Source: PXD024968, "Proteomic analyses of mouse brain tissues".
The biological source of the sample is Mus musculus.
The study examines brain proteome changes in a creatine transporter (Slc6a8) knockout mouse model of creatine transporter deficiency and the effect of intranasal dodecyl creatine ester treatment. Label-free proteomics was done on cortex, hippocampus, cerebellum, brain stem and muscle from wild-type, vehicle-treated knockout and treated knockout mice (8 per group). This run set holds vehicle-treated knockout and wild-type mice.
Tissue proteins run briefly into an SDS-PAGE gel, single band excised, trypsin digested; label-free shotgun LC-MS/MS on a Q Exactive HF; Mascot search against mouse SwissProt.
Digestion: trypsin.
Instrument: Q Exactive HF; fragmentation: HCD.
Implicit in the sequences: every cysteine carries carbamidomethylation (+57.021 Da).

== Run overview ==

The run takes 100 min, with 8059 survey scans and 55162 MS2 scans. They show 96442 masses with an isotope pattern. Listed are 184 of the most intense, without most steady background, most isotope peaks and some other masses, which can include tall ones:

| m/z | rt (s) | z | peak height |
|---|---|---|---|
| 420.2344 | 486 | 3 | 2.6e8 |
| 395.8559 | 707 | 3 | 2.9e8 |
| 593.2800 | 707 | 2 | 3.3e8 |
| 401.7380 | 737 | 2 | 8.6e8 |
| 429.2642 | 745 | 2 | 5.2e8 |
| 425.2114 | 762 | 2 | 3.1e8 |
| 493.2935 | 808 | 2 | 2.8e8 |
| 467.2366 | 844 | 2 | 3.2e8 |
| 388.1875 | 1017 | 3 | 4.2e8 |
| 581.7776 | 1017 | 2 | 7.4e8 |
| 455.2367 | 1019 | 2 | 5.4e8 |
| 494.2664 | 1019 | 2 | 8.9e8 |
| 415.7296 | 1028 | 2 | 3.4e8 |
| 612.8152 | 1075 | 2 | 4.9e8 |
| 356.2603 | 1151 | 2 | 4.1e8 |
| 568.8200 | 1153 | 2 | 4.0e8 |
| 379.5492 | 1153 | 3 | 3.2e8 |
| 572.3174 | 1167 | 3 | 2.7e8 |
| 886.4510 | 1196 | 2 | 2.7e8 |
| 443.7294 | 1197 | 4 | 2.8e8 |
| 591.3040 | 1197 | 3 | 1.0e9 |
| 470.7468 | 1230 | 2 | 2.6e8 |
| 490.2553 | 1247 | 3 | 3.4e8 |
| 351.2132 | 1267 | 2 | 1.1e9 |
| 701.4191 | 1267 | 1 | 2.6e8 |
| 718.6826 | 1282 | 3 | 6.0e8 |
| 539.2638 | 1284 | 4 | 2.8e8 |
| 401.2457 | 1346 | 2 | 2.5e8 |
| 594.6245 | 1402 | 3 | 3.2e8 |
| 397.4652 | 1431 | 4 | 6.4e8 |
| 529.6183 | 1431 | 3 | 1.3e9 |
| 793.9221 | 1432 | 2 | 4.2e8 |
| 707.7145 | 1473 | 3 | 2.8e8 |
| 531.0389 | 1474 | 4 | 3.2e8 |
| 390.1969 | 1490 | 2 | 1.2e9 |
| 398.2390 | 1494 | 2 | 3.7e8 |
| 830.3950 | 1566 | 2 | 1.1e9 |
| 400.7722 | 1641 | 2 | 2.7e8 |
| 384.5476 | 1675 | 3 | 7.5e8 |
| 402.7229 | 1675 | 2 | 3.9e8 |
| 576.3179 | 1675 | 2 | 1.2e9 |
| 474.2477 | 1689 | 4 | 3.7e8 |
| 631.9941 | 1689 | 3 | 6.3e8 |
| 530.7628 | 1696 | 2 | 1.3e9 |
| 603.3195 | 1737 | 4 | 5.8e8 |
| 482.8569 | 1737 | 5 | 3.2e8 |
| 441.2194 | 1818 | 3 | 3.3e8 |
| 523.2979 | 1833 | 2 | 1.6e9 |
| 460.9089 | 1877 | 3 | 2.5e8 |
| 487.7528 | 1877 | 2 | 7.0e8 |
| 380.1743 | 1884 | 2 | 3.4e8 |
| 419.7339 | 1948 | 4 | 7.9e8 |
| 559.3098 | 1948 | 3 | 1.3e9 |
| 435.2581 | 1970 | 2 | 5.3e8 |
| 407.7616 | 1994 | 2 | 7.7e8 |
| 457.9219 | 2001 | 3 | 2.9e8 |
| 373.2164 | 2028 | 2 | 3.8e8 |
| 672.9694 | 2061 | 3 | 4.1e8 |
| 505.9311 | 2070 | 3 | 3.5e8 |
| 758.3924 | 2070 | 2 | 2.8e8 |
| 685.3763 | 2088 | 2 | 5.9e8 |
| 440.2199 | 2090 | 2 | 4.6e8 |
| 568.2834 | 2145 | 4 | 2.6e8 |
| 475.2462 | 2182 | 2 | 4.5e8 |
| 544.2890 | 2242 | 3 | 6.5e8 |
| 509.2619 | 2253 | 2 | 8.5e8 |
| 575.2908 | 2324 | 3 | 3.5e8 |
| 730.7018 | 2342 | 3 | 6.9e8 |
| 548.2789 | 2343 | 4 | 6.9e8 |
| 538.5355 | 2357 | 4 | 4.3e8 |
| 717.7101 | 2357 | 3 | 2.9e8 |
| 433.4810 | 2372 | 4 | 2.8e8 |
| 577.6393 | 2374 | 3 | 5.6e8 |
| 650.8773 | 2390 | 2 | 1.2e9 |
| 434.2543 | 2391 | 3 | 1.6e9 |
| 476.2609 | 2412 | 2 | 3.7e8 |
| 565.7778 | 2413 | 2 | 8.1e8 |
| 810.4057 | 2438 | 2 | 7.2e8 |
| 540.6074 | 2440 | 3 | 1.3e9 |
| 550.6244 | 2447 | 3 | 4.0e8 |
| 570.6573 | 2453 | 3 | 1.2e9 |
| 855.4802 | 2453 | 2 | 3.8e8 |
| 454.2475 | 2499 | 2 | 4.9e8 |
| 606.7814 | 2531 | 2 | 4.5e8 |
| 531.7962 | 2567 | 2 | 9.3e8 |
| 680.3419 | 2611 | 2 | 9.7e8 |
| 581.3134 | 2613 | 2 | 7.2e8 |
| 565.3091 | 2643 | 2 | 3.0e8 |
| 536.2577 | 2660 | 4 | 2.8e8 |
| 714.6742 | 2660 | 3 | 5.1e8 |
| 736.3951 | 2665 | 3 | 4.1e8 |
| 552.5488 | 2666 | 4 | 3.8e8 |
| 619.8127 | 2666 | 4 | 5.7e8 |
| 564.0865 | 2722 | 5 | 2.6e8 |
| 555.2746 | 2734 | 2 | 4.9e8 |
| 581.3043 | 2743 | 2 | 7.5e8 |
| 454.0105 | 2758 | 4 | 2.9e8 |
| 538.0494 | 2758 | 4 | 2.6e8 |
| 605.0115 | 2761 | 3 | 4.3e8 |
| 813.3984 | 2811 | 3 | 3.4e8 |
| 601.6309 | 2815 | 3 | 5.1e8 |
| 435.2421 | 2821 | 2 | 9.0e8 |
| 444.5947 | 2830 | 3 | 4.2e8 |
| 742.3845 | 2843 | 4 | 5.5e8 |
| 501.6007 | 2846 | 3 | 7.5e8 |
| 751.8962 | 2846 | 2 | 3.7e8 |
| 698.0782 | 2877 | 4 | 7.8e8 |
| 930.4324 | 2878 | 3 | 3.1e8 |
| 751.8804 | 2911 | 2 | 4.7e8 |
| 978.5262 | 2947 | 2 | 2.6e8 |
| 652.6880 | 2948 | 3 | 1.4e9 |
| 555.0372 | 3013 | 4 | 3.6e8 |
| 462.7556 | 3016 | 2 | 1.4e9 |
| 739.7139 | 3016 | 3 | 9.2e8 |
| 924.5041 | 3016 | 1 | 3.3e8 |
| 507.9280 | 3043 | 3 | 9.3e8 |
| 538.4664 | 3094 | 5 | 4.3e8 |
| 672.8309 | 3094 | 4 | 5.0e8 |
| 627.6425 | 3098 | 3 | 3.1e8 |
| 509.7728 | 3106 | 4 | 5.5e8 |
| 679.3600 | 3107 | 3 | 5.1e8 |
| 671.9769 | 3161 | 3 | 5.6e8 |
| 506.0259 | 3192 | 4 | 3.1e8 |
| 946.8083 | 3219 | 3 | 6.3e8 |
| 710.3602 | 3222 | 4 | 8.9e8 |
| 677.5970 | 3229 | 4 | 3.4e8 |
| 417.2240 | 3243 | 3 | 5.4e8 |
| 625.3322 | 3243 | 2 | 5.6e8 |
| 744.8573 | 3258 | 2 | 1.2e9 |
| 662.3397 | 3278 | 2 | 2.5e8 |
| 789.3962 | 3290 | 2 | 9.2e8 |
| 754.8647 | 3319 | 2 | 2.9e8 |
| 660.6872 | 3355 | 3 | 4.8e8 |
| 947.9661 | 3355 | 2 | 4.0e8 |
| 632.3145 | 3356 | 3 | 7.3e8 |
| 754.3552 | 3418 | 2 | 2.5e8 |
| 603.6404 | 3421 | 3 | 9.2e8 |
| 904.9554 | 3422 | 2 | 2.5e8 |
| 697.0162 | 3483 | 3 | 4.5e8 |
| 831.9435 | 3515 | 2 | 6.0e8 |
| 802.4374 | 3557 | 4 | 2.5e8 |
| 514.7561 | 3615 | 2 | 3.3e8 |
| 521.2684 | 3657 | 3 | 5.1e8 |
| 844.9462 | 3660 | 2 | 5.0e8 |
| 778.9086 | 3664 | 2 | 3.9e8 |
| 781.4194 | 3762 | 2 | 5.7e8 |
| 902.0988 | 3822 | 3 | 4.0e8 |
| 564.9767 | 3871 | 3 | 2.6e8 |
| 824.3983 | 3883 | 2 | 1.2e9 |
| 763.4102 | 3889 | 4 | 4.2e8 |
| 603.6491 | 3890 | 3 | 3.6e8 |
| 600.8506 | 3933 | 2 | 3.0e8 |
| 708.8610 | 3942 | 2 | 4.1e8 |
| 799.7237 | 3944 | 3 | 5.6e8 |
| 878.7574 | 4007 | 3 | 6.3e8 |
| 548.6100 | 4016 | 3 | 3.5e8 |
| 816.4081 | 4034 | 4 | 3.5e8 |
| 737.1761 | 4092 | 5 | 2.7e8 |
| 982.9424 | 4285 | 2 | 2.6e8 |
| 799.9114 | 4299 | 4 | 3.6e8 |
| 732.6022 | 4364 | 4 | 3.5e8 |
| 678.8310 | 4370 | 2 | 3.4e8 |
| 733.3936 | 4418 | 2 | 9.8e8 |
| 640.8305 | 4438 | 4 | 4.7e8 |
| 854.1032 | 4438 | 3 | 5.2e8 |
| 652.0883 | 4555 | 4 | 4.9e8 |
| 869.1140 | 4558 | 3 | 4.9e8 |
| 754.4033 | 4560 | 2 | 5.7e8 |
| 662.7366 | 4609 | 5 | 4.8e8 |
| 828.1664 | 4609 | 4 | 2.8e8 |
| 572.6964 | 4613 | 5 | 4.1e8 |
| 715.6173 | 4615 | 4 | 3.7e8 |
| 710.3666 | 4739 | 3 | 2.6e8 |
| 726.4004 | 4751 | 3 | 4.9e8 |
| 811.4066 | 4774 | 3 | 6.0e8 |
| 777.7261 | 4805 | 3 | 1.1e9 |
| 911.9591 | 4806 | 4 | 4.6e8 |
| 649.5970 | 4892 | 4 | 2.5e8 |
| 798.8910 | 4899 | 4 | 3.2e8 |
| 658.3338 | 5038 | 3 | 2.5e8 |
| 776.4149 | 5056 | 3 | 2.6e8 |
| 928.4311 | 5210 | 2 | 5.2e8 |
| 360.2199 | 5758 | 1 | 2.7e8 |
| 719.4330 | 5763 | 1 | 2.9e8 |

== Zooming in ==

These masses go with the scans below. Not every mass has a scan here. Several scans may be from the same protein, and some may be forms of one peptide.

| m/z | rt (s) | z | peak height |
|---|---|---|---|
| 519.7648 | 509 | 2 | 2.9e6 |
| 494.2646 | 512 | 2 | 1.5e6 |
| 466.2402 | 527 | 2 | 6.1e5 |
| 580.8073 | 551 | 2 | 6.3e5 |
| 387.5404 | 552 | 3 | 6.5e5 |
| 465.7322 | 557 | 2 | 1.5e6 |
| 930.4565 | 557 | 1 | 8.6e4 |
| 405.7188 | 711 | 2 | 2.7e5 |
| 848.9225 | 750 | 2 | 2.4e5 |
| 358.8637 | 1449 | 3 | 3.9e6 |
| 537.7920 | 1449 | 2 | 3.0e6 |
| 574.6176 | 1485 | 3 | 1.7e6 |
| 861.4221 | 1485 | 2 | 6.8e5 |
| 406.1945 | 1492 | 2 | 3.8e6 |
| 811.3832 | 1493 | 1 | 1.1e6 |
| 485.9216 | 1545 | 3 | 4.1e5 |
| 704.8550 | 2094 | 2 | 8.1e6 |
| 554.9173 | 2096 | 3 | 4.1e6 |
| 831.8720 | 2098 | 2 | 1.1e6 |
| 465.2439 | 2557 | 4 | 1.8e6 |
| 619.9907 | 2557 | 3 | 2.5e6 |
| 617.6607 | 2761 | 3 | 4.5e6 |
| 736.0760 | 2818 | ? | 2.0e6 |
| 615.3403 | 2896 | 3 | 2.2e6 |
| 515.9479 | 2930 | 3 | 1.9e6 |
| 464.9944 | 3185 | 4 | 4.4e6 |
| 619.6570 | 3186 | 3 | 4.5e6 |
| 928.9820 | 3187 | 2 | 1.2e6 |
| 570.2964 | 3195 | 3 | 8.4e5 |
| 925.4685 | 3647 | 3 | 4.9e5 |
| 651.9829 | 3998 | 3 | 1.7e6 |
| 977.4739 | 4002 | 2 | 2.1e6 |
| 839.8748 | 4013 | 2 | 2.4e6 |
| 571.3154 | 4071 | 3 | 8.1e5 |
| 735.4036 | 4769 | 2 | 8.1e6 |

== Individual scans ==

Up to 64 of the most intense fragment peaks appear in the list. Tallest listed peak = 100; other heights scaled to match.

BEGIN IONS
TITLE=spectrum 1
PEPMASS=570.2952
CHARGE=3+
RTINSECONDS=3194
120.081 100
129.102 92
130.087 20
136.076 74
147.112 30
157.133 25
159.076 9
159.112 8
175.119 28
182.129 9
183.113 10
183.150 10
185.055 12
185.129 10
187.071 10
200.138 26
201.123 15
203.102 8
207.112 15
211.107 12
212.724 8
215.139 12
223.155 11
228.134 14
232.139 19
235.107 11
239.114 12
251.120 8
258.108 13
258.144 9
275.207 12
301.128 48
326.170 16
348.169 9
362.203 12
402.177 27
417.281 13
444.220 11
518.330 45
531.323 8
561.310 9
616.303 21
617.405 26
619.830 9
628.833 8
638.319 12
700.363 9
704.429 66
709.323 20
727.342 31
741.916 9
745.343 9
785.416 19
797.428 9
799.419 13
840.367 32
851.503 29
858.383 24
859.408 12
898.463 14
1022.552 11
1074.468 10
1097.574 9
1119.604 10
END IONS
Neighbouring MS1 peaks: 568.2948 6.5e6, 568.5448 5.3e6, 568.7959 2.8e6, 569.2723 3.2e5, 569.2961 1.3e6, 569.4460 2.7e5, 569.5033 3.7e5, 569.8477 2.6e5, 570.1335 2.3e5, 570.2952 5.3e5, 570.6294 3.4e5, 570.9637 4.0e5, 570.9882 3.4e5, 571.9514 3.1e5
Candidates, best first: {"YHTPLDMFSVTAAKK": "secure, 99%"}
Protein: Nebulin (Neb, A0A571BF58)
Ions assigned: immonium F = 120.081, y1-H2O = 129.102, y1-NH3 = 130.087, immonium Y = 136.076, y1 = 147.112, internal VT-H2O = 183.113, internal AK = 200.138, internal VT = 201.123, internal FS-CO = 207.112, internal FS = 235.107, internal HT = 239.114, y2 = 275.207, b2 = 301.128, internal PLD = 326.170, b3 = 402.177, y4 = 417.281, y5 = 518.330, y6 = 617.405, y7 = 704.429, b6-H2O = 709.323, b6 = 727.342, b7-H2O = 840.367, y8 = 851.503, b7 = 858.383, b9-H2O = 1074.468, y10 = 1097.574

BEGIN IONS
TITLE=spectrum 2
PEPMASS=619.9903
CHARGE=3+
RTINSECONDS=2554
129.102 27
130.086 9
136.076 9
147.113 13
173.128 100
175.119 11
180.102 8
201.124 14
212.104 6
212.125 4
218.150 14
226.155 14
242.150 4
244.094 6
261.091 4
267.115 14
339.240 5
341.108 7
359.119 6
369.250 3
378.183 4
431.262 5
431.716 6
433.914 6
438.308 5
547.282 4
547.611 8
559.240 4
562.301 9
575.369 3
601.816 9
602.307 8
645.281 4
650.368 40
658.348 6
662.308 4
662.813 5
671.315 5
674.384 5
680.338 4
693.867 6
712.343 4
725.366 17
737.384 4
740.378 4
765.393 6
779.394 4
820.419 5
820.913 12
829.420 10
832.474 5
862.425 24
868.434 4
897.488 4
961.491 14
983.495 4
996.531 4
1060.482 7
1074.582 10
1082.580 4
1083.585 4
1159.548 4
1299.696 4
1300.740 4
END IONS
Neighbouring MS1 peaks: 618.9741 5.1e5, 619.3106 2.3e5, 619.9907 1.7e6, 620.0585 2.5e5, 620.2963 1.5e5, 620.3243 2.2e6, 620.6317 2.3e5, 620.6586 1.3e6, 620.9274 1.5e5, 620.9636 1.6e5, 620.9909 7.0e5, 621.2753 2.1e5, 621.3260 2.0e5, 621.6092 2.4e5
Candidates, best first: {"SLQDDPKLVHYMNVAK": "secure, 99%"}
Protein: Nebulin (Neb, A0A571BF58)
Ions assigned: y1-H2O = 129.102, y1-NH3 = 130.086, immonium Y = 136.076, y1 = 147.113, a2 = 173.128, b2 = 201.124, y2 = 218.150, internal PK = 226.155, internal LQ = 242.150, internal QD = 244.094, internal PKL = 339.240, internal QDD = 359.119, y4 = 431.262, y7^2 = 431.716, internal PKLV = 438.308, b5 = 559.240, y5 = 562.301, internal PKLVH = 575.369, y11^2 = 650.368, y6 = 725.366, y13^2 = 765.393, y14-H2O^2 = 820.419, b14^2 = 820.913, y14^2 = 829.420, y7 = 862.425, y8 = 961.491, b9 = 996.531, y9 = 1074.582

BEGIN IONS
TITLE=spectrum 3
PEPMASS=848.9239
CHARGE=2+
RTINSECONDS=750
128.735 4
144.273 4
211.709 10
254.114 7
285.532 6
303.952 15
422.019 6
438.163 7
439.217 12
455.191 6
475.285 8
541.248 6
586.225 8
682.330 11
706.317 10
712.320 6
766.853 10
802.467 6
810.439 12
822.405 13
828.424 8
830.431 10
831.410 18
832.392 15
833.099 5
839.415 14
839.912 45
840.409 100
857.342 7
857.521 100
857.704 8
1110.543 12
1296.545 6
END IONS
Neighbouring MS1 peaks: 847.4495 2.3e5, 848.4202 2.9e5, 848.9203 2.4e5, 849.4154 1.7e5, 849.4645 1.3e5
Candidates, best first: {"QAASDIHYKKDYEK at M+1": "probable, 85%", "none of these": "outside chance, 15%"}
Protein: Nebulin (Neb, A0A571BF58)
Ions assigned: b3-NH3 = 254.114, y3 = 439.217, b5-H2O = 455.191, y5 = 682.330, b7-NH3 = 706.317, b13-NH3^2 = 766.853, y6 = 810.439, parent-H2O^2 = 839.415, parent-NH3^2 = 839.912, parent-NH3^2 M+1 = 840.409, y8 = 1110.543

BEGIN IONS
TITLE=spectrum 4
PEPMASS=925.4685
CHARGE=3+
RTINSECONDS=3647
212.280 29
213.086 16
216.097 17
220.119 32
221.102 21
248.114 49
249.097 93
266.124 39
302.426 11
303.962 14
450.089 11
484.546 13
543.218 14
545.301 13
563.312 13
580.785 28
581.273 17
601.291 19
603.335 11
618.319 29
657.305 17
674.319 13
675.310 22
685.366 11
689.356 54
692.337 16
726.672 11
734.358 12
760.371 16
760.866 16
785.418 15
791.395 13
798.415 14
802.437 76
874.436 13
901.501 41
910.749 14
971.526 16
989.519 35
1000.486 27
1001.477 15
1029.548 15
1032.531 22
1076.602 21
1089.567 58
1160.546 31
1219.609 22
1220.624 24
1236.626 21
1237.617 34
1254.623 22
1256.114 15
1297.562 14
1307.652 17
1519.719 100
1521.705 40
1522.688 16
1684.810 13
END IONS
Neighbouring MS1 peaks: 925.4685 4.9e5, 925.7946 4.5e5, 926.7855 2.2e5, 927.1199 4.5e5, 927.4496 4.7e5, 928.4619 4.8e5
Candidates, best first: {"QHPDTIKFTSVPDSMGMVLAQQNTK at M+1": "probable, 90%"}
Protein: Nebulin (Neb, A0A571BF58)
Ions assigned: internal PD = 213.086, internal NT = 216.097, b2-H2O = 248.114, b2-NH3 = 249.097, b2 = 266.124, y5-NH3 = 601.291, y5 = 618.319, b6-H2O = 674.319, b6-NH3 = 675.310, y6 = 689.356, b6 = 692.337, y14^2 = 760.371, y14^2 M+1 = 760.866, y7-NH3 = 785.418, y7 = 802.437, y8 = 901.501, y9 = 1032.531, y10 = 1089.567, y11 = 1220.624, b11-H2O = 1236.626, b11-NH3 = 1237.617, b11 = 1254.623, y12 = 1307.652, y14 = 1519.719, b15 = 1684.810

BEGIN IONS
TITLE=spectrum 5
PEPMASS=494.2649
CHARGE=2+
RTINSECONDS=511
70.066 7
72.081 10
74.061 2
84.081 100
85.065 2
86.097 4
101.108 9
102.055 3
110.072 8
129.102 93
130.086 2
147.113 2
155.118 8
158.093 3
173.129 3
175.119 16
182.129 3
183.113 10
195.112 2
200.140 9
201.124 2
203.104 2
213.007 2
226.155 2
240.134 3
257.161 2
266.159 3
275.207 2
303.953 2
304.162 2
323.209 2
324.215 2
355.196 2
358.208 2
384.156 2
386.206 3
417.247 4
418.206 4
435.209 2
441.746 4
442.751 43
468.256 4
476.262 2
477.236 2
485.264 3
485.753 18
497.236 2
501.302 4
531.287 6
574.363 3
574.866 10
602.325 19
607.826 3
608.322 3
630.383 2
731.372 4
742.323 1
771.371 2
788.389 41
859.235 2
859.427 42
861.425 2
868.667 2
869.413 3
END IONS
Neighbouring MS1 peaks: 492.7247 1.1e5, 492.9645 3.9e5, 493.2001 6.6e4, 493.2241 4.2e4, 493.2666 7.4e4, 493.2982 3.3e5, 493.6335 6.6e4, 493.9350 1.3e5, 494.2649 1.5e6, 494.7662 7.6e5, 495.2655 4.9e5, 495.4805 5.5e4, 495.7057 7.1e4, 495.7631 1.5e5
Candidates, best first: {"KAGEALNER": "secure, 99%"}
Protein: Nebulin (Neb, A0A571BF58)
Ions assigned: immonium K-NH3 = 84.081, immonium L/I = 86.097, a1 = 101.108, immonium E = 102.055, y1-NH3 = 158.093, y1 = 175.119, b2-H2O = 182.129, b2-NH3 = 183.113, b2 = 200.140, b3-NH3 = 240.134, b3 = 257.161, y2 = 304.162, a4 = 358.208, b4 = 386.206, y3 = 418.206, parent-H2O^2 = 485.264, parent-NH3^2 = 485.753, y4 = 531.287, y5 = 602.325, y6 = 731.372, y7-NH3 = 771.371, y7 = 788.389, y8 = 859.427

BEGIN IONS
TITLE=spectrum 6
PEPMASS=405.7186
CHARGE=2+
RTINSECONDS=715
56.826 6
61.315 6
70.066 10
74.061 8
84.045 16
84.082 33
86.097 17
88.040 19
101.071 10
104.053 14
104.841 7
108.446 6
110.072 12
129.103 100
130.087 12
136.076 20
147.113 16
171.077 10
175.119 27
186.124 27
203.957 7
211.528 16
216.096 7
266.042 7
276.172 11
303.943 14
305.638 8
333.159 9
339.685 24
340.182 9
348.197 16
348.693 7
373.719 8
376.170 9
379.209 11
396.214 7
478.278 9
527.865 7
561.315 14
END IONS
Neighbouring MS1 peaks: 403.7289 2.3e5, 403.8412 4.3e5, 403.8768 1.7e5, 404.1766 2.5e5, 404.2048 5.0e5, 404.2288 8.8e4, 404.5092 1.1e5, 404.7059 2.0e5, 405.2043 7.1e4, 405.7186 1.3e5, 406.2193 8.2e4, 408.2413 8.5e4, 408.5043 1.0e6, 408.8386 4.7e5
Candidates, best first: {"GKM(ox)VGFR": "uncertain, 55%", "none of these": "uncertain, 45%"}
Protein: Nebulin (Neb, A0A571BF58), if the peptide is right
Ions assigned: immonium K-NH3 = 84.082, immonium M = 104.053, y1 = 175.119, b2 = 186.124, b3 = 333.159, parent-CH4SO^2 = 373.719, y3 = 379.209, y4 = 478.278, y5-CH4SO = 561.315

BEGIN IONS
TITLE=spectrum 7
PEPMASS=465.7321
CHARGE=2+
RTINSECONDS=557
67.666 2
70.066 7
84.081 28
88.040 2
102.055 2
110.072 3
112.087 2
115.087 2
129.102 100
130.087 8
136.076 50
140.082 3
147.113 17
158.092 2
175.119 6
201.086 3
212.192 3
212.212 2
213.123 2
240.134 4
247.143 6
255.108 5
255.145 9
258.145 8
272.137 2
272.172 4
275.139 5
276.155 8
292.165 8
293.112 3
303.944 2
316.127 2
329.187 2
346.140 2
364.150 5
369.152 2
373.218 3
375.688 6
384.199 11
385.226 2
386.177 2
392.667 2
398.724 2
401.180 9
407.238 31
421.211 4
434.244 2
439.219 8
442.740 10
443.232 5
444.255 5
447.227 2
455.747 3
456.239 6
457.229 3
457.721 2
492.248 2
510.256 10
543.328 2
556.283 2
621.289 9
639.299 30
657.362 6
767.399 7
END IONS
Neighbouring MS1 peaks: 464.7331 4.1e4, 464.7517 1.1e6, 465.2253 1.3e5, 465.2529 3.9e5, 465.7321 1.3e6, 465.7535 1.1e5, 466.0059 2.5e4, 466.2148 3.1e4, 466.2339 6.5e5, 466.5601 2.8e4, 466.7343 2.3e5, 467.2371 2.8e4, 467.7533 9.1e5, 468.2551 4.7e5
Candidates, best first: {"YKEAYEK": "secure, 99%"}
Protein: Nebulin (Neb, A0A571BF58)
Ions assigned: immonium K-NH3 = 84.081, immonium E = 102.055, y1-H2O = 129.102, y1-NH3 = 130.087, immonium Y = 136.076, y1 = 147.113, y2-H2O = 258.145, b2-NH3 = 275.139, y2 = 276.155, b2 = 292.165, internal EAY-H2O = 346.140, internal EAY = 364.150, y6-NH3^2 = 375.688, y6^2 = 384.199, b3 = 421.211, y3 = 439.219, b4 = 492.248, y4 = 510.256, y5-H2O = 621.289, y5 = 639.299, y6 = 767.399
Probable second peptide in the scan: DRNVATPR, charge 2, m/z 464.75; its peaks: y1 = 175.119, b2 = 272.137, y2 = 272.172, y3 = 373.218, b3 = 386.177, y4 = 444.255, y5 = 543.328, b5 = 556.283

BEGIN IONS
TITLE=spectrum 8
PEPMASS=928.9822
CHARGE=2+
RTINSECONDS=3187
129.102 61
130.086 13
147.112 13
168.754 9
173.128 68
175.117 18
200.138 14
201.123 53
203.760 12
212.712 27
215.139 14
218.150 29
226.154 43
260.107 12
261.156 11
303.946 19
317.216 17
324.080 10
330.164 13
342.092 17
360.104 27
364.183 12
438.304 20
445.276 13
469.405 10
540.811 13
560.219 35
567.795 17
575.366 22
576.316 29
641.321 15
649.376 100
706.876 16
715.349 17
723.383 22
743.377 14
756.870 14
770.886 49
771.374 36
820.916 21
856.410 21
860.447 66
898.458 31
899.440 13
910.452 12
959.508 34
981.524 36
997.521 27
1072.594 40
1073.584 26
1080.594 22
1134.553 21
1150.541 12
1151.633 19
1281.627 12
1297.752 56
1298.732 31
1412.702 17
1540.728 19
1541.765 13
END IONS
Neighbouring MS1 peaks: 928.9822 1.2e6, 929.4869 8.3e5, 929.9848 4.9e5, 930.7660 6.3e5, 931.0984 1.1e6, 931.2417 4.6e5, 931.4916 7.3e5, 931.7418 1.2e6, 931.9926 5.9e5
Candidates, best first: {"SLEDDPKLVHFMQVAK": "secure, 99%"}
Protein: Nebulin (Neb, A0A571BF58)
Ions assigned: y1-H2O = 129.102, y1-NH3 = 130.086, y1 = 147.112, a2 = 173.128, y2-H2O = 200.138, b2 = 201.123, y2 = 218.150, internal PK = 226.154, internal MQ = 260.107, y3 = 317.216, b3 = 330.164, internal EDD-H2O = 342.092, internal EDD = 360.104, internal PKLV = 438.304, y4 = 445.276, b5 = 560.219, b10^2 = 567.795, internal PKLVH = 575.366, y5 = 576.316, b11^2 = 641.321, y11^2 = 649.376, y12^2 = 706.876, y6 = 723.383, b13^2 = 770.886, y7 = 860.447, b8 = 898.458, y8 = 959.508, b9 = 997.521, y9 = 1072.594, b11 = 1281.627, y11 = 1297.752, b12 = 1412.702, b13 = 1540.728

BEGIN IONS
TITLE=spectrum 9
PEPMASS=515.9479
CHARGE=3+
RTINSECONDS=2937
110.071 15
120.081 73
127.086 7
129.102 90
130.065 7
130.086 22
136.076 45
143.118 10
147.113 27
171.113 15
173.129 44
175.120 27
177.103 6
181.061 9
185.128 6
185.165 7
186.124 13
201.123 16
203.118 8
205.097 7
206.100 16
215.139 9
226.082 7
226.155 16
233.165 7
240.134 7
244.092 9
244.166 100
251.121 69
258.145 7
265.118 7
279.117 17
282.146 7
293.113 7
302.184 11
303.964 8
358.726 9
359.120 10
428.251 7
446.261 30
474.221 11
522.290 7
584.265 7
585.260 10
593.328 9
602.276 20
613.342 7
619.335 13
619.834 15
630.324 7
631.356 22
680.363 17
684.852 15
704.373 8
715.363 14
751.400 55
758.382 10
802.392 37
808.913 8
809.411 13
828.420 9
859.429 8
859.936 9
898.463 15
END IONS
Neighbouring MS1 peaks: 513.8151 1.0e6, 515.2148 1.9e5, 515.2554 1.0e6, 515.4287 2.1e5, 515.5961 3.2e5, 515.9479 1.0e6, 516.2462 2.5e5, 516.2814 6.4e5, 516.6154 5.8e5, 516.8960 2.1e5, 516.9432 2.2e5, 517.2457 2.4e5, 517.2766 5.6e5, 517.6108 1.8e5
Candidates, best first: {"GKQIGFLSLQDDPK": "secure, 99%"}
Protein: Nebulin (Neb, A0A571BF58)
Ions assigned: immonium F = 120.081, y1-H2O = 129.102, y1-NH3 = 130.086, y1 = 147.113, b2 = 186.124, y2-H2O = 226.155, y2 = 244.166, internal QDD = 359.120, y4 = 474.221, y5-H2O = 584.265, y5 = 602.276, b6-H2O = 613.342, b6 = 631.356, y6 = 715.363, y7 = 802.392
Probable second peptide in the scan: MFASFPTTK, charge 2, m/z 515.26; its peaks: b2 = 279.117, y4 = 446.261, y5 = 593.328, y6 = 680.363, y7 = 751.400, y8 = 898.463

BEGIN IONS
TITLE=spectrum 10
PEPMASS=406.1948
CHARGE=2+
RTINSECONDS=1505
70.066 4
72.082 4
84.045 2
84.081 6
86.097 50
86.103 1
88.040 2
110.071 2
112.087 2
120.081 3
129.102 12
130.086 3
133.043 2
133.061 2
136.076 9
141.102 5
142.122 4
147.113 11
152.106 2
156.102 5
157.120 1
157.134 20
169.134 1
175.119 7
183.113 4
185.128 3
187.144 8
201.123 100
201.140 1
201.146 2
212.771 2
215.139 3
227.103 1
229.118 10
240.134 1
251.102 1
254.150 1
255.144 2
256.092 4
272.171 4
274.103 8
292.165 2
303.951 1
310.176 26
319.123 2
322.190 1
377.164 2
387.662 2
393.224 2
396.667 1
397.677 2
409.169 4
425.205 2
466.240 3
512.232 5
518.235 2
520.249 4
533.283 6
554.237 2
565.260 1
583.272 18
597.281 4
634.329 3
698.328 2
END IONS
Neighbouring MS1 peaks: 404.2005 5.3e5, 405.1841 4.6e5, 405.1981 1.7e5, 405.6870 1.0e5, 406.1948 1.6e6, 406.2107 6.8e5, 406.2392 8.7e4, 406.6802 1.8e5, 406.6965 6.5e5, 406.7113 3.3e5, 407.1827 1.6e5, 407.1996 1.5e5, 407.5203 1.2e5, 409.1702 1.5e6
Candidates, best first: {"DIASDYK": "secure, 99%"}
Protein: Nebulin (Neb, A0A571BF58)
Ions assigned: immonium K-NH3 = 84.081, immonium L/I = 86.097, a1 = 88.040, y1-H2O = 129.102, y1-NH3 = 130.086, immonium Y = 136.076, y1 = 147.113, internal IA-CO = 157.134, internal IA = 185.128, a2 = 201.123, b2 = 229.118, internal ASD-H2O = 256.092, internal ASD = 274.103, y2-H2O = 292.165, y2 = 310.176, parent-NH3^2 = 397.677, y3 = 425.205, y4 = 512.232, y5-H2O = 565.260, y5 = 583.272

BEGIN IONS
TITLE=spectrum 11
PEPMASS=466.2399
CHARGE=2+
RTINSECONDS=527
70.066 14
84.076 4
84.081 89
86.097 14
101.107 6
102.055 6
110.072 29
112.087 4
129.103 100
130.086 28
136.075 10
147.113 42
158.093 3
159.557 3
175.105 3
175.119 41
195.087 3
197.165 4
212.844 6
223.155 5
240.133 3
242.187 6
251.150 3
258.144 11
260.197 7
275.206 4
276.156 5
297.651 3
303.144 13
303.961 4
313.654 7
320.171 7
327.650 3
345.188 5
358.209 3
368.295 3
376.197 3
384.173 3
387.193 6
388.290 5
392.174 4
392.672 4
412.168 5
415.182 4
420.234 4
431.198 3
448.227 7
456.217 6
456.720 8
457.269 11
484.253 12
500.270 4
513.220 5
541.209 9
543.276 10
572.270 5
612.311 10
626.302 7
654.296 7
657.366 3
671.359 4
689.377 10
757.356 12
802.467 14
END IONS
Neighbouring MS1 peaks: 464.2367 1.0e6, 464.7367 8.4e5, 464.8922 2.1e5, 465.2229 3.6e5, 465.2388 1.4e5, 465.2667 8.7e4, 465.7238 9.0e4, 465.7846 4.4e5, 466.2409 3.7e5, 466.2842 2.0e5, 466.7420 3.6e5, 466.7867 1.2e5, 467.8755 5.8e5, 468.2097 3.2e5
Candidates, best first: {"YRQPPDR": "probable, 95%"}
Protein: Nebulin (Neb, A0A571BF58)
Ions assigned: immonium P = 70.066, immonium R-NH3 = 112.087, immonium Y = 136.075, y1-NH3 = 158.093, y1 = 175.119, y5-H2O^2 = 297.651, b2-NH3 = 303.144, b2 = 320.171, y6-NH3^2 = 376.197, y3 = 387.193, a3 = 420.234, b3-NH3 = 431.198, b3 = 448.227, y4 = 484.253, y5 = 612.311, b6 = 757.356

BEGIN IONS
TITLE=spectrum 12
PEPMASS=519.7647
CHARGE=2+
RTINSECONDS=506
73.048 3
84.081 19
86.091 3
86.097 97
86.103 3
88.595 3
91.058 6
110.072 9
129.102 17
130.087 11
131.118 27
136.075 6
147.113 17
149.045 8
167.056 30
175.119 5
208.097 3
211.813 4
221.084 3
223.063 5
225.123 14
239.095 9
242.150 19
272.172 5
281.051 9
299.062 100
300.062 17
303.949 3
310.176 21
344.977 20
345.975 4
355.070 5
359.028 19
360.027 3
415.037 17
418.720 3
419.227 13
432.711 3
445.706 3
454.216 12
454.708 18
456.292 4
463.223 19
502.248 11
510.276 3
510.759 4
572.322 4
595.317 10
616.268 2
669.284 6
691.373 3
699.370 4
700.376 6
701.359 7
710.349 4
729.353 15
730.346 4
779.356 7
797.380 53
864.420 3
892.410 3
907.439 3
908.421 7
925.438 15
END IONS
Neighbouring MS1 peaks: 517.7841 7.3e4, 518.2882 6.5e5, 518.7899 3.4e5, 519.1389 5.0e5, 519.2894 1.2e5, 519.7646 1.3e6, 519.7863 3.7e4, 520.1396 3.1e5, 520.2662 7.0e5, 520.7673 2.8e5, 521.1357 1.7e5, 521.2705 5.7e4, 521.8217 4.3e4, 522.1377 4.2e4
Candidates, best first: {"IQSDREYK": "uncertain, 50%", "LQSDREYK": "uncertain, 50%"}
These differ only by I and L, which have the same mass.
Protein: Nebulin (Neb, A0A571BF58)
Ions assigned for the first candidate: immonium K-NH3 = 84.081, immonium L/I = 86.097, y1-H2O = 129.102, y1-NH3 = 130.087, immonium Y = 136.075, y1 = 147.113, b2-NH3 = 225.123, b2 = 242.150, y2 = 310.176, y7-H2O^2 = 454.216, y7-NH3^2 = 454.708, y7^2 = 463.223, parent-H2O^2 = 510.759, y4 = 595.317, a6 = 701.359, y5 = 710.349, b6 = 729.353, y6 = 797.380, a7 = 864.420, b7 = 892.410, y7 = 925.438

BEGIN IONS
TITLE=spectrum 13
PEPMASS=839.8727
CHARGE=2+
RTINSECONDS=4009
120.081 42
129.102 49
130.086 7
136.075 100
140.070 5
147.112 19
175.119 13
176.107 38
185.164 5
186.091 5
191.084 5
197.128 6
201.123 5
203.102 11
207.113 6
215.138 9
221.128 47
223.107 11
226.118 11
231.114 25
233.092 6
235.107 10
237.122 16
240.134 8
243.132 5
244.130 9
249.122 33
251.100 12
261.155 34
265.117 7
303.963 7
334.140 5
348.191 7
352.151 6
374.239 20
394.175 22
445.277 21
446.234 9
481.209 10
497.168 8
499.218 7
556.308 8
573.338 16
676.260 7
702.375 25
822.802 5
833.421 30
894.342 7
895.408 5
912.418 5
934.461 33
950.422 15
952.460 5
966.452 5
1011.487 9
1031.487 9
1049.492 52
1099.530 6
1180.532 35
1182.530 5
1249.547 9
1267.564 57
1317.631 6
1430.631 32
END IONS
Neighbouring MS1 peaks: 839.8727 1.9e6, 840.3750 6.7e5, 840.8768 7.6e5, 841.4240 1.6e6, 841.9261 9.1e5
Candidates, best first: {"FTYSMDTMEQALNK": "secure, 99%"}
Protein: Nebulin (Neb, A0A571BF58)
Ions assigned: immonium F = 120.081, y1-H2O = 129.102, y1-NH3 = 130.086, immonium Y = 136.075, y1 = 147.112, a2 = 221.128, internal YS-CO = 223.107, b2-H2O = 231.114, internal YS-H2O = 233.092, internal TY-CO = 237.122, y2-NH3 = 244.130, b2 = 249.122, internal YS = 251.100, y2 = 261.155, internal TY = 265.117, internal TYS-H2O = 334.140, internal TYS = 352.151, y3 = 374.239, b3-H2O = 394.175, y4 = 445.277, b4-H2O = 481.209, internal YSMD = 497.168, b4 = 499.218, y5-NH3 = 556.308, y5 = 573.338, y6 = 702.375, y7 = 833.421, y8 = 934.461, y9-H2O = 1031.487, y9 = 1049.492, y10 = 1180.532, y11-H2O = 1249.547, y11 = 1267.564, y12 = 1430.631

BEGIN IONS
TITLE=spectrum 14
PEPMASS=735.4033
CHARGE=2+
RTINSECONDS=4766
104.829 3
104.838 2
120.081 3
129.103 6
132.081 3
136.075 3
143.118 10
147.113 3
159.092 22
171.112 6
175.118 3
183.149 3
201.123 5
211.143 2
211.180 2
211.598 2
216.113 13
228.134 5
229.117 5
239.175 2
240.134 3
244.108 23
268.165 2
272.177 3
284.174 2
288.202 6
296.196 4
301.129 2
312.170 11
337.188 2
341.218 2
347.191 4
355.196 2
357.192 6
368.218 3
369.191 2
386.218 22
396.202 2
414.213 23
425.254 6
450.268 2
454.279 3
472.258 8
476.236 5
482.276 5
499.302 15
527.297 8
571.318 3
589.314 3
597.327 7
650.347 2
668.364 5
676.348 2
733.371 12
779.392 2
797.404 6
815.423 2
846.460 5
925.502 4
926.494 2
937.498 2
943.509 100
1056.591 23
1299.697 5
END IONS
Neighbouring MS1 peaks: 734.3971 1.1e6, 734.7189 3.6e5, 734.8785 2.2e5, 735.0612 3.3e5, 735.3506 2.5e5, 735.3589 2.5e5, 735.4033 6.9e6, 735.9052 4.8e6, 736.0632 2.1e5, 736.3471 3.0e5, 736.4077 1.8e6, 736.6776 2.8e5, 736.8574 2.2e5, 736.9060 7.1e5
Candidates, best first: {"GIGWLPLGSLEAEK": "secure, 99%"}
Protein: Nebulin (Neb, A0A571BF58)
Ions assigned: y1-H2O = 129.103, a2 = 143.118, y1 = 147.113, immonium W = 159.092, b2 = 171.112, internal LP-CO = 183.149, internal SL = 201.123, internal LP = 211.143, internal GW-CO = 216.113, b3 = 228.134, internal GW = 244.108, internal PLG = 268.165, y3 = 347.191, internal PLGS = 355.196, internal IGW = 357.192, a4 = 386.218, b4-H2O = 396.202, b4 = 414.213, y9^2 = 472.258, y4 = 476.236, a5 = 499.302, b5 = 527.297, y5 = 589.314, internal PLGSLE = 597.327, y12^2 = 650.347, y6 = 676.348, y7 = 733.371, y8 = 846.460, y9-H2O = 925.502, y9 = 943.509, y10 = 1056.591, y12 = 1299.697

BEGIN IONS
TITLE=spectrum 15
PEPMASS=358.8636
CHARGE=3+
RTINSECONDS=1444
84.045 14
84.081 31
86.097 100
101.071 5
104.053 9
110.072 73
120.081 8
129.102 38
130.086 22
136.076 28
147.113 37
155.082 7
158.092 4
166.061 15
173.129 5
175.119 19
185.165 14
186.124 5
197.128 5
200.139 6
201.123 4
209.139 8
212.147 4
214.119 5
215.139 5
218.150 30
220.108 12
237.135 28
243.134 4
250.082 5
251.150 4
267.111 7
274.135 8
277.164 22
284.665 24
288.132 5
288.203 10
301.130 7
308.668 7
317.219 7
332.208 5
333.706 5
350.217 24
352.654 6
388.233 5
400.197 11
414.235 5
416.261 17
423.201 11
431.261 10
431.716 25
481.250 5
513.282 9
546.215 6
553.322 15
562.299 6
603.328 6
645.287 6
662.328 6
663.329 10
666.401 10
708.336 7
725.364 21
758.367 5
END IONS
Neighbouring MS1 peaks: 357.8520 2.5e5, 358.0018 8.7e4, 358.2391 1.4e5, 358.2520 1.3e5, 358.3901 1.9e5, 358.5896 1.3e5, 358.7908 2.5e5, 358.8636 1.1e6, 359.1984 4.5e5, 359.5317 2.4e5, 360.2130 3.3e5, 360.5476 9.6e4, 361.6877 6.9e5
Against scan 2, this peptide measures about 783.38 Da lighter. Recurring here: that scan's y1, y2, y4, y5, y6 and y7^2.
Candidates, best first: {"LVHYMNVAK": "secure, 99%"}
Protein: Nebulin (Neb, A0A571BF58)
Ions assigned: immonium K-NH3 = 84.081, immonium L/I = 86.097, immonium M = 104.053, immonium H = 110.072, y1-H2O = 129.102, y1-NH3 = 130.086, immonium Y = 136.076, y1 = 147.113, a2 = 185.165, internal NV-CO = 186.124, y2-H2O = 200.139, y2-NH3 = 201.123, internal VH-CO = 209.139, internal NV = 214.119, y2 = 218.150, internal VH = 237.135, internal HY = 301.130, y3 = 317.219, b3-H2O = 332.208, b3 = 350.217, internal VHY = 400.197, y4-NH3 = 414.235, y7-NH3^2 = 423.201, y4 = 431.261, y7^2 = 431.716, y8^2 = 481.250, b4 = 513.282, internal HYMN = 546.215, y5 = 562.299, y6-NH3 = 708.336, y6 = 725.364, b6 = 758.367

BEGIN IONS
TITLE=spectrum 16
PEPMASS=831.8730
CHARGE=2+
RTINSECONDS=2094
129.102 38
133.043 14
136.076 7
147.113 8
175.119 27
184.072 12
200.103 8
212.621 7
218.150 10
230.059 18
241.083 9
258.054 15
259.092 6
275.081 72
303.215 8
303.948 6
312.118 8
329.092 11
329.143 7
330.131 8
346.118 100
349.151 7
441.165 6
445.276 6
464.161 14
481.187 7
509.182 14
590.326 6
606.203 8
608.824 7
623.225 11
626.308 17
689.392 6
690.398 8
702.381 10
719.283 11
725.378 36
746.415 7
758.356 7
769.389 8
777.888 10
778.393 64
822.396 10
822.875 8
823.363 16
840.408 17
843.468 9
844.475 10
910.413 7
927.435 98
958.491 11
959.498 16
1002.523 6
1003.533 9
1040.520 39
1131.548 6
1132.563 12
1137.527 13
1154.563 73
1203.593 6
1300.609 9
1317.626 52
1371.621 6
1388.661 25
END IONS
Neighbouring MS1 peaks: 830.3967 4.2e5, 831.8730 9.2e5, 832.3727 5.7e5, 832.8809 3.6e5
Candidates, best first: {"CNAYNISDVCYKR": "secure, 99%"}
Protein: Nebulin (Neb, A0A571BF58)
Ions assigned: a1 = 133.043, immonium Y = 136.076, y1 = 175.119, b2-NH3 = 258.054, b2 = 275.081, y2 = 303.215, b3-NH3 = 329.092, b3 = 346.118, internal NAY = 349.151, a4 = 481.187, b4 = 509.182, b5-NH3 = 606.203, b5 = 623.225, y4 = 626.308, b6-NH3 = 719.283, y5 = 725.378, y6-H2O = 822.396, parent-H2O^2 = 822.875, parent-NH3^2 = 823.363, y6 = 840.408, y7-NH3 = 910.413, y7 = 927.435, y8 = 1040.520, y9-NH3 = 1137.527, y9 = 1154.563, y10-NH3 = 1300.609, y10 = 1317.626, y11 = 1388.661

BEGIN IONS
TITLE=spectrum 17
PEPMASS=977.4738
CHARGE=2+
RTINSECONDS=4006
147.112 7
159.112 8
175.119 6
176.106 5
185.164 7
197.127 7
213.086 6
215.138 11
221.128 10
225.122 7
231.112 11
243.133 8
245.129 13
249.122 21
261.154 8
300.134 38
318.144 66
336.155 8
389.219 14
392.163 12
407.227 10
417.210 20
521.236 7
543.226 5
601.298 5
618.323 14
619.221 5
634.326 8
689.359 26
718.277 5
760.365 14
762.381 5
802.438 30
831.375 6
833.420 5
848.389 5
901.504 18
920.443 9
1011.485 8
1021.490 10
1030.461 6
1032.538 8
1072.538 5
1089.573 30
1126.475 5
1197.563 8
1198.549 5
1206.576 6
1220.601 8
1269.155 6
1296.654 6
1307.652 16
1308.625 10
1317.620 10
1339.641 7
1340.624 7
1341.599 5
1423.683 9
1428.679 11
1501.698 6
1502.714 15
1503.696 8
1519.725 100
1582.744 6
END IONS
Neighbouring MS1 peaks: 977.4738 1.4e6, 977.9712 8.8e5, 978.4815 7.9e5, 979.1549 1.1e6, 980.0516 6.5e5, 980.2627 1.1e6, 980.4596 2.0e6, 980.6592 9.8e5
Candidates, best first: {"FTSVPDSMGMVLAQQNTK": "secure, 99%"}
Protein: Nebulin (Neb, A0A571BF58)
Ions assigned: y1 = 147.112, internal VP = 197.127, internal PD = 213.086, a2 = 221.128, b2-H2O = 231.112, b2 = 249.122, b3-H2O = 318.144, b3 = 336.155, b4-H2O = 417.210, y5-NH3 = 601.298, y5 = 618.323, internal PDSMGM = 619.221, y6 = 689.359, y14^2 = 760.365, y7 = 802.438, y8 = 901.504, y9 = 1032.538, y10-NH3 = 1072.538, y10 = 1089.573, y11 = 1220.601, y12 = 1307.652, y14-H2O = 1501.698, y14-NH3 = 1502.714, y14 = 1519.725

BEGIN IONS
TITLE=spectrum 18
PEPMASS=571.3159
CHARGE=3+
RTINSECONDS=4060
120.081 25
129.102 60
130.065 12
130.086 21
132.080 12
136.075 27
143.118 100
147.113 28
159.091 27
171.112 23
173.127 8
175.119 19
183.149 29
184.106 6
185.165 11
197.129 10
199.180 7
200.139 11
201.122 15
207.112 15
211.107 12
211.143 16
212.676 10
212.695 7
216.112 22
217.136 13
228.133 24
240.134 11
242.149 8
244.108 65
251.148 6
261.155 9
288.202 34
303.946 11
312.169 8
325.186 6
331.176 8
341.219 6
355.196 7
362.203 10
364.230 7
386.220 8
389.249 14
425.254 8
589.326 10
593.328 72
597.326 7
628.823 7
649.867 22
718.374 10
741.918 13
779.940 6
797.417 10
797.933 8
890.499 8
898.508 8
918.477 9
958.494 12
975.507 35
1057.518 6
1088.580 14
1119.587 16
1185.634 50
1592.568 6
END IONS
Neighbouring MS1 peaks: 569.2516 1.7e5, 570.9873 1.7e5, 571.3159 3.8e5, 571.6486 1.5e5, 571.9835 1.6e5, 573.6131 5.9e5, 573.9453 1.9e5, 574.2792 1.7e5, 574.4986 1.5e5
Against scan 14, the neutral mass is about 242.13 Da heavier. The peaks in common include scan 14's b2, b3 and y1. Moved by the same mass: scan 14's y3 to 589.326 (y5 here), y4 to 718.374 (y6 here), y6 to 918.477 (y8 here), y7 to 975.507 (y9 here), y8 to 1088.580 (y10 here).
Candidates, best first: {"GIGWLPLGSLEAEKNK": "secure, 99%"}
Protein: Nebulin (Neb, A0A571BF58)
Ions assigned: y1-H2O = 129.102, y1-NH3 = 130.086, a2 = 143.118, y1 = 147.113, immonium W = 159.091, b2 = 171.112, internal SL-CO = 173.127, internal LP-CO = 183.149, a3 = 200.139, internal SL = 201.122, internal LP = 211.143, internal GW-CO = 216.112, b3 = 228.133, internal GW = 244.108, y2 = 261.155, internal PLGS = 355.196, y3 = 389.249, y5 = 589.326, y11^2 = 593.328, internal PLGSLE = 597.326, y12^2 = 649.867, y6 = 718.374, y8 = 918.477, y9-NH3 = 958.494, y9 = 975.507, y10 = 1088.580, y11 = 1185.634

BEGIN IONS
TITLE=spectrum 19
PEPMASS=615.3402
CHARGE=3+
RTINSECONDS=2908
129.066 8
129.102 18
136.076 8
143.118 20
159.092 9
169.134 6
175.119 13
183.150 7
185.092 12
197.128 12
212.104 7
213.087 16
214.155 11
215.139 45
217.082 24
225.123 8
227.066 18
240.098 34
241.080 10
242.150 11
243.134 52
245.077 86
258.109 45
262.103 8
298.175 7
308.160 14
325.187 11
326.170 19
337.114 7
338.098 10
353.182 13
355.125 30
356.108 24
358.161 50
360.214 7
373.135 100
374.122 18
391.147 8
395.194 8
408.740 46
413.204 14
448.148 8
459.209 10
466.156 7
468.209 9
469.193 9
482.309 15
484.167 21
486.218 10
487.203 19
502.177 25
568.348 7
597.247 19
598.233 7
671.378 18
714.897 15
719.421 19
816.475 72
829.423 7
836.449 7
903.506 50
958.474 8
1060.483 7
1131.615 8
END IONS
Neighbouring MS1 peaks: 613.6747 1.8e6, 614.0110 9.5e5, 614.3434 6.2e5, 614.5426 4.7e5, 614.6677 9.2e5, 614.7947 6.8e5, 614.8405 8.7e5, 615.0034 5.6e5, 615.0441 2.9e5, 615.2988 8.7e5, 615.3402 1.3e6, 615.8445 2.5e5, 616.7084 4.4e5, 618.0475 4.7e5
Candidates, best first: {"GIGWSPLGSLEAEKNKR at M+2": "favoured, 65%", "none of these": "outside chance, 35%"}
Protein: Nebulin (Neb, A0A571BF58), if the peptide is right
Ions assigned: a2 = 143.118, immonium W = 159.092, y1 = 175.119, y12^2 = 671.378, y13^2 = 714.897, y15^2 = 836.449, y10 = 1131.615

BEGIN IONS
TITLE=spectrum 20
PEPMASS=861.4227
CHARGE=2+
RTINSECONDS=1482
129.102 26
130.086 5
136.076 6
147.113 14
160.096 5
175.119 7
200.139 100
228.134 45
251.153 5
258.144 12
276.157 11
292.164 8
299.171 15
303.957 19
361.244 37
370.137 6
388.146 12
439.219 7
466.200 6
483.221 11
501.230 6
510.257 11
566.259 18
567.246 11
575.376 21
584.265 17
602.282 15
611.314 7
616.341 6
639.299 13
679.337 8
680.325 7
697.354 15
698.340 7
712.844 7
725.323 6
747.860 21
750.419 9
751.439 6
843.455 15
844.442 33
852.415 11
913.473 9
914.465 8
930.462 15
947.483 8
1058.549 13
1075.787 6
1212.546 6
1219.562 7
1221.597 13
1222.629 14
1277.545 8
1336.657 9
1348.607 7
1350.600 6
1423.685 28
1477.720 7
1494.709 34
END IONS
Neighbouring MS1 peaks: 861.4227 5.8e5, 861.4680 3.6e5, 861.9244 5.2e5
Relative to scan 7, the neutral mass is about 791.38 Da heavier. Recurring here: scan 7's y1, y2, y3, y4 and y5.
Candidates, best first: {"NIASDYKYKEAYEK": "secure, 99%"}
Protein: Nebulin (Neb, A0A571BF58)
Ions assigned: y1-H2O = 129.102, y1-NH3 = 130.086, immonium Y = 136.076, y1 = 147.113, a2 = 200.139, b2 = 228.134, y2-H2O = 258.144, y2 = 276.157, internal YK = 292.164, b3 = 299.171, y3 = 439.219, b5-H2O = 483.221, b5 = 501.230, y4 = 510.257, y9^2 = 611.314, y5 = 639.299, y12^2 = 747.860, parent-H2O^2 = 852.415, y7 = 930.462, y8 = 1058.549, y9 = 1221.597, y10 = 1336.657, y11 = 1423.685, y12 = 1494.709

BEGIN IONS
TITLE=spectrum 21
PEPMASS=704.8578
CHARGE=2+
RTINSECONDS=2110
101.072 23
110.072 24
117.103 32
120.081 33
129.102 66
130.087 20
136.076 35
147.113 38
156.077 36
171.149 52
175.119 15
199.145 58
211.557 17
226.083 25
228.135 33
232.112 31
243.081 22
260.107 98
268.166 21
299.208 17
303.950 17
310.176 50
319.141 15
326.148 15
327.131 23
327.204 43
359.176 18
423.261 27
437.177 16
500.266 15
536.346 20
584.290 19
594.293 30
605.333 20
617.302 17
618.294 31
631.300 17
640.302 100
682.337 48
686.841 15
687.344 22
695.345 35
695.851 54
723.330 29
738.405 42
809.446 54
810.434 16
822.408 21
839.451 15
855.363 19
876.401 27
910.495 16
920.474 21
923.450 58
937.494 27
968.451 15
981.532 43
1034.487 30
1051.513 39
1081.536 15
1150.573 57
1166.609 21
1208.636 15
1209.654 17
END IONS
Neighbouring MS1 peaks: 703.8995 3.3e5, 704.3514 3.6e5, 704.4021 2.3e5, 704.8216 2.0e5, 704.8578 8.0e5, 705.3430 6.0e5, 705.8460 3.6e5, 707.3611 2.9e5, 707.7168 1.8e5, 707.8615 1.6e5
Candidates, best first: {"QNTQQASDILYK": "secure, 99%"}
Protein: Nebulin (Neb, A0A571BF58)
Ions assigned: a1 = 101.072, y1-H2O = 129.102, y1-NH3 = 130.087, immonium Y = 136.076, y1 = 147.113, b2-NH3 = 226.083, y2 = 310.176, b3-H2O = 326.148, b3-NH3 = 327.131, y3 = 423.261, y4 = 536.346, parent-H2O^2 = 695.851, y6 = 738.405, y7 = 809.446, b8-H2O = 855.363, y8-NH3 = 920.474, y8 = 937.494, b9-H2O = 968.451, b10-H2O = 1081.536, y10 = 1166.609
Probable second peptide in the scan: VVAGVAAALAHKYH, charge 2, m/z 703.90; its peaks: y1 = 156.077, b2 = 199.145, y2 = 319.141, b4 = 327.204, y7 = 839.451, y8 = 910.495, y9 = 981.532

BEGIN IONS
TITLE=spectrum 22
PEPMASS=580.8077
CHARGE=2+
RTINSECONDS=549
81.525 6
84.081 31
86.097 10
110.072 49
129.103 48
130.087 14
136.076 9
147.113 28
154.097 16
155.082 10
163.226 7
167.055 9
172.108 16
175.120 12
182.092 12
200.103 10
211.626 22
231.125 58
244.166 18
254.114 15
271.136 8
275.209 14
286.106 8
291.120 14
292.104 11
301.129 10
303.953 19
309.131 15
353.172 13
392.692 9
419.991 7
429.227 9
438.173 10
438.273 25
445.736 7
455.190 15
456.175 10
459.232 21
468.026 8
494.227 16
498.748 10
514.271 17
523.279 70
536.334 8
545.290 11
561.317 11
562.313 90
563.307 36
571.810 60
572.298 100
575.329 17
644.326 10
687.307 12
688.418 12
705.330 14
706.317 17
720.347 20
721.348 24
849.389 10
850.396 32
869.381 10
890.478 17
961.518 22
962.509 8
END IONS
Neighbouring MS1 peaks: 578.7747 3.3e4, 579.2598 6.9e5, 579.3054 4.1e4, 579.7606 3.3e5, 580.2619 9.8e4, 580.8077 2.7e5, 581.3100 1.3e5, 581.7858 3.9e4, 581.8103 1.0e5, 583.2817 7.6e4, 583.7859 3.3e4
Candidates, best first: {"QAASDIHYKK": "secure, 99%"}
Protein: Nebulin (Neb, A0A571BF58)
Ions assigned: immonium K-NH3 = 84.081, immonium L/I = 86.097, immonium H = 110.072, y1-H2O = 129.103, y1-NH3 = 130.087, immonium Y = 136.076, y1 = 147.113, a2 = 172.108, b2-H2O = 182.092, b2 = 200.103, b3-NH3 = 254.114, b3 = 271.136, y2 = 275.209, internal HY = 301.129, b7-H2O^2 = 353.172, internal HYK = 429.227, y3 = 438.273, y7^2 = 445.736, b5-H2O = 455.190, b5-NH3 = 456.175, b9-H2O^2 = 498.748, parent-H2O^2 = 571.810, parent-NH3^2 = 572.298, y4 = 575.329, y5 = 688.418, b7-H2O = 705.330, b7-NH3 = 706.317, b8-NH3 = 869.381, y7 = 890.478, y8 = 961.518

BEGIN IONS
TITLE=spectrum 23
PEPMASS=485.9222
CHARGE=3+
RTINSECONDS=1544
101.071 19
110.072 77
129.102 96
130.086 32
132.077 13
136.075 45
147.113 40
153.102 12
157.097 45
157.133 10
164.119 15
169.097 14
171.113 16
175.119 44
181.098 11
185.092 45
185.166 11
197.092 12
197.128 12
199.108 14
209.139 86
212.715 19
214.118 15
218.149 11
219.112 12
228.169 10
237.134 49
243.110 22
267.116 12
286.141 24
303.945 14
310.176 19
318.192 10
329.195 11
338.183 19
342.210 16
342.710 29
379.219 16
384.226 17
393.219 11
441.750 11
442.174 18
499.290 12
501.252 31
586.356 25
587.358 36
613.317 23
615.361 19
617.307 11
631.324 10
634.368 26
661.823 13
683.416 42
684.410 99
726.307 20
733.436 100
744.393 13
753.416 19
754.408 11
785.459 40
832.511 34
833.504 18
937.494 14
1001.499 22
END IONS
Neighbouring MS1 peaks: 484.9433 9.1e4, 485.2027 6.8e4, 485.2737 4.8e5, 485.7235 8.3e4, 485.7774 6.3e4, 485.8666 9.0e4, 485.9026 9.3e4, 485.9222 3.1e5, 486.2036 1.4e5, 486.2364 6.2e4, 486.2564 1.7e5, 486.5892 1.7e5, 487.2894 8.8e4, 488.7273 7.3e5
Candidates, best first: {"VNQITM(ox)SDKLYK": "probable, 90%"}
Protein: Nebulin (Neb, A0A571BF58)
Ions assigned: immonium Q = 101.071, y1-H2O = 129.102, y1-NH3 = 130.086, immonium Y = 136.075, y1 = 147.113, b2-NH3 = 197.092, b2 = 214.118, y2 = 310.176, y8^2 = 501.252, y6 = 753.416, y8-CH4SO = 937.494, y8 = 1001.499

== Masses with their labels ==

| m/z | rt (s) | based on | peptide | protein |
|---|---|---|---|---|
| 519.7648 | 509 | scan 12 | IQSDREYK (I or L uncertain) | Neb |
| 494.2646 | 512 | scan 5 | KAGEALNER | Neb |
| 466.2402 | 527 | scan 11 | YRQPPDR | Neb |
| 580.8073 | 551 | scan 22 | QAASDIHYKK | Neb |
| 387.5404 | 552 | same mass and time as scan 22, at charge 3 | QAASDIHYKK | Neb |
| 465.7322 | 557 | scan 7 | YKEAYEK | Neb |
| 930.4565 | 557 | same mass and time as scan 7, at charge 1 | YKEAYEK | Neb |
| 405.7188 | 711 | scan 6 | GKM(ox)VGFR (uncertain) | Neb, if the peptide is right |
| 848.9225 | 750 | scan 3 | QAASDIHYKKDYEK at M+1 | Neb |
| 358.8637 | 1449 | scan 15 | LVHYMNVAK | Neb |
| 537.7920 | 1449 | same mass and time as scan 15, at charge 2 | LVHYMNVAK | Neb |
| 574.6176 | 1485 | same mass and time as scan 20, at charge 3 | NIASDYKYKEAYEK | Neb |
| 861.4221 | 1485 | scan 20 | NIASDYKYKEAYEK | Neb |
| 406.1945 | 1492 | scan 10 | DIASDYK | Neb |
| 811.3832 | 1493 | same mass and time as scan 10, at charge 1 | DIASDYK | Neb |
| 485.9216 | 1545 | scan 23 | VNQITM(ox)SDKLYK | Neb |
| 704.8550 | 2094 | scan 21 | QNTQQASDILYK | Neb |
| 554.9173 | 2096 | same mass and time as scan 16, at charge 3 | CNAYNISDVCYKR | Neb |
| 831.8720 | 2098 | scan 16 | CNAYNISDVCYKR | Neb |
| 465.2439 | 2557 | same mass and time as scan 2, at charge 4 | SLQDDPKLVHYMNVAK | Neb |
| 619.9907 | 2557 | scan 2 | SLQDDPKLVHYMNVAK | Neb |
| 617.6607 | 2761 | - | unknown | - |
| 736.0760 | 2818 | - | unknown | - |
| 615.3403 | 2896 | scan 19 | GIGWSPLGSLEAEKNKR at M+2 (uncertain) | Neb, if the peptide is right |
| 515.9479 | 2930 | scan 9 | GKQIGFLSLQDDPK | Neb |
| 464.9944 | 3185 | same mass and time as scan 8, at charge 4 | SLEDDPKLVHFMQVAK | Neb |
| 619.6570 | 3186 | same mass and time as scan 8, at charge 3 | SLEDDPKLVHFMQVAK | Neb |
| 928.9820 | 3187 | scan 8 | SLEDDPKLVHFMQVAK | Neb |
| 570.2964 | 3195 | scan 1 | YHTPLDMFSVTAAKK | Neb |
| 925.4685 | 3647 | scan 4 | QHPDTIKFTSVPDSMGMVLAQQNTK at M+1 | Neb |
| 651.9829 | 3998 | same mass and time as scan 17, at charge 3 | FTSVPDSMGMVLAQQNTK | Neb |
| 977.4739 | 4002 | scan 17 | FTSVPDSMGMVLAQQNTK | Neb |
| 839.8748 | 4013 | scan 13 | FTYSMDTMEQALNK | Neb |
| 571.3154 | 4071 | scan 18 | GIGWLPLGSLEAEKNK | Neb |
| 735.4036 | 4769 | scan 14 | GIGWLPLGSLEAEK | Neb |

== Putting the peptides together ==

- Scans 1, 2, 3, 4, 5, 7, 8, 9, 10, 11, 12, 13, 14, 15, 16, 17, 18, 20, 21, 22 and 23: 21 peptides of Nebulin (Neb, A0A571BF58). These scans cover residues 1076-1089, 1099-1122, 1246-1257, 1281-1293, 1320-1333, 1457-1465, 1469-1493, 1580-1593, 1620-1634, 1720-1733, 1769-1780, 1808-1814, 1831-1846, 1929-1944 and 2442-2448 of its 7523 residues. Scans 6 and 19 may belong here too.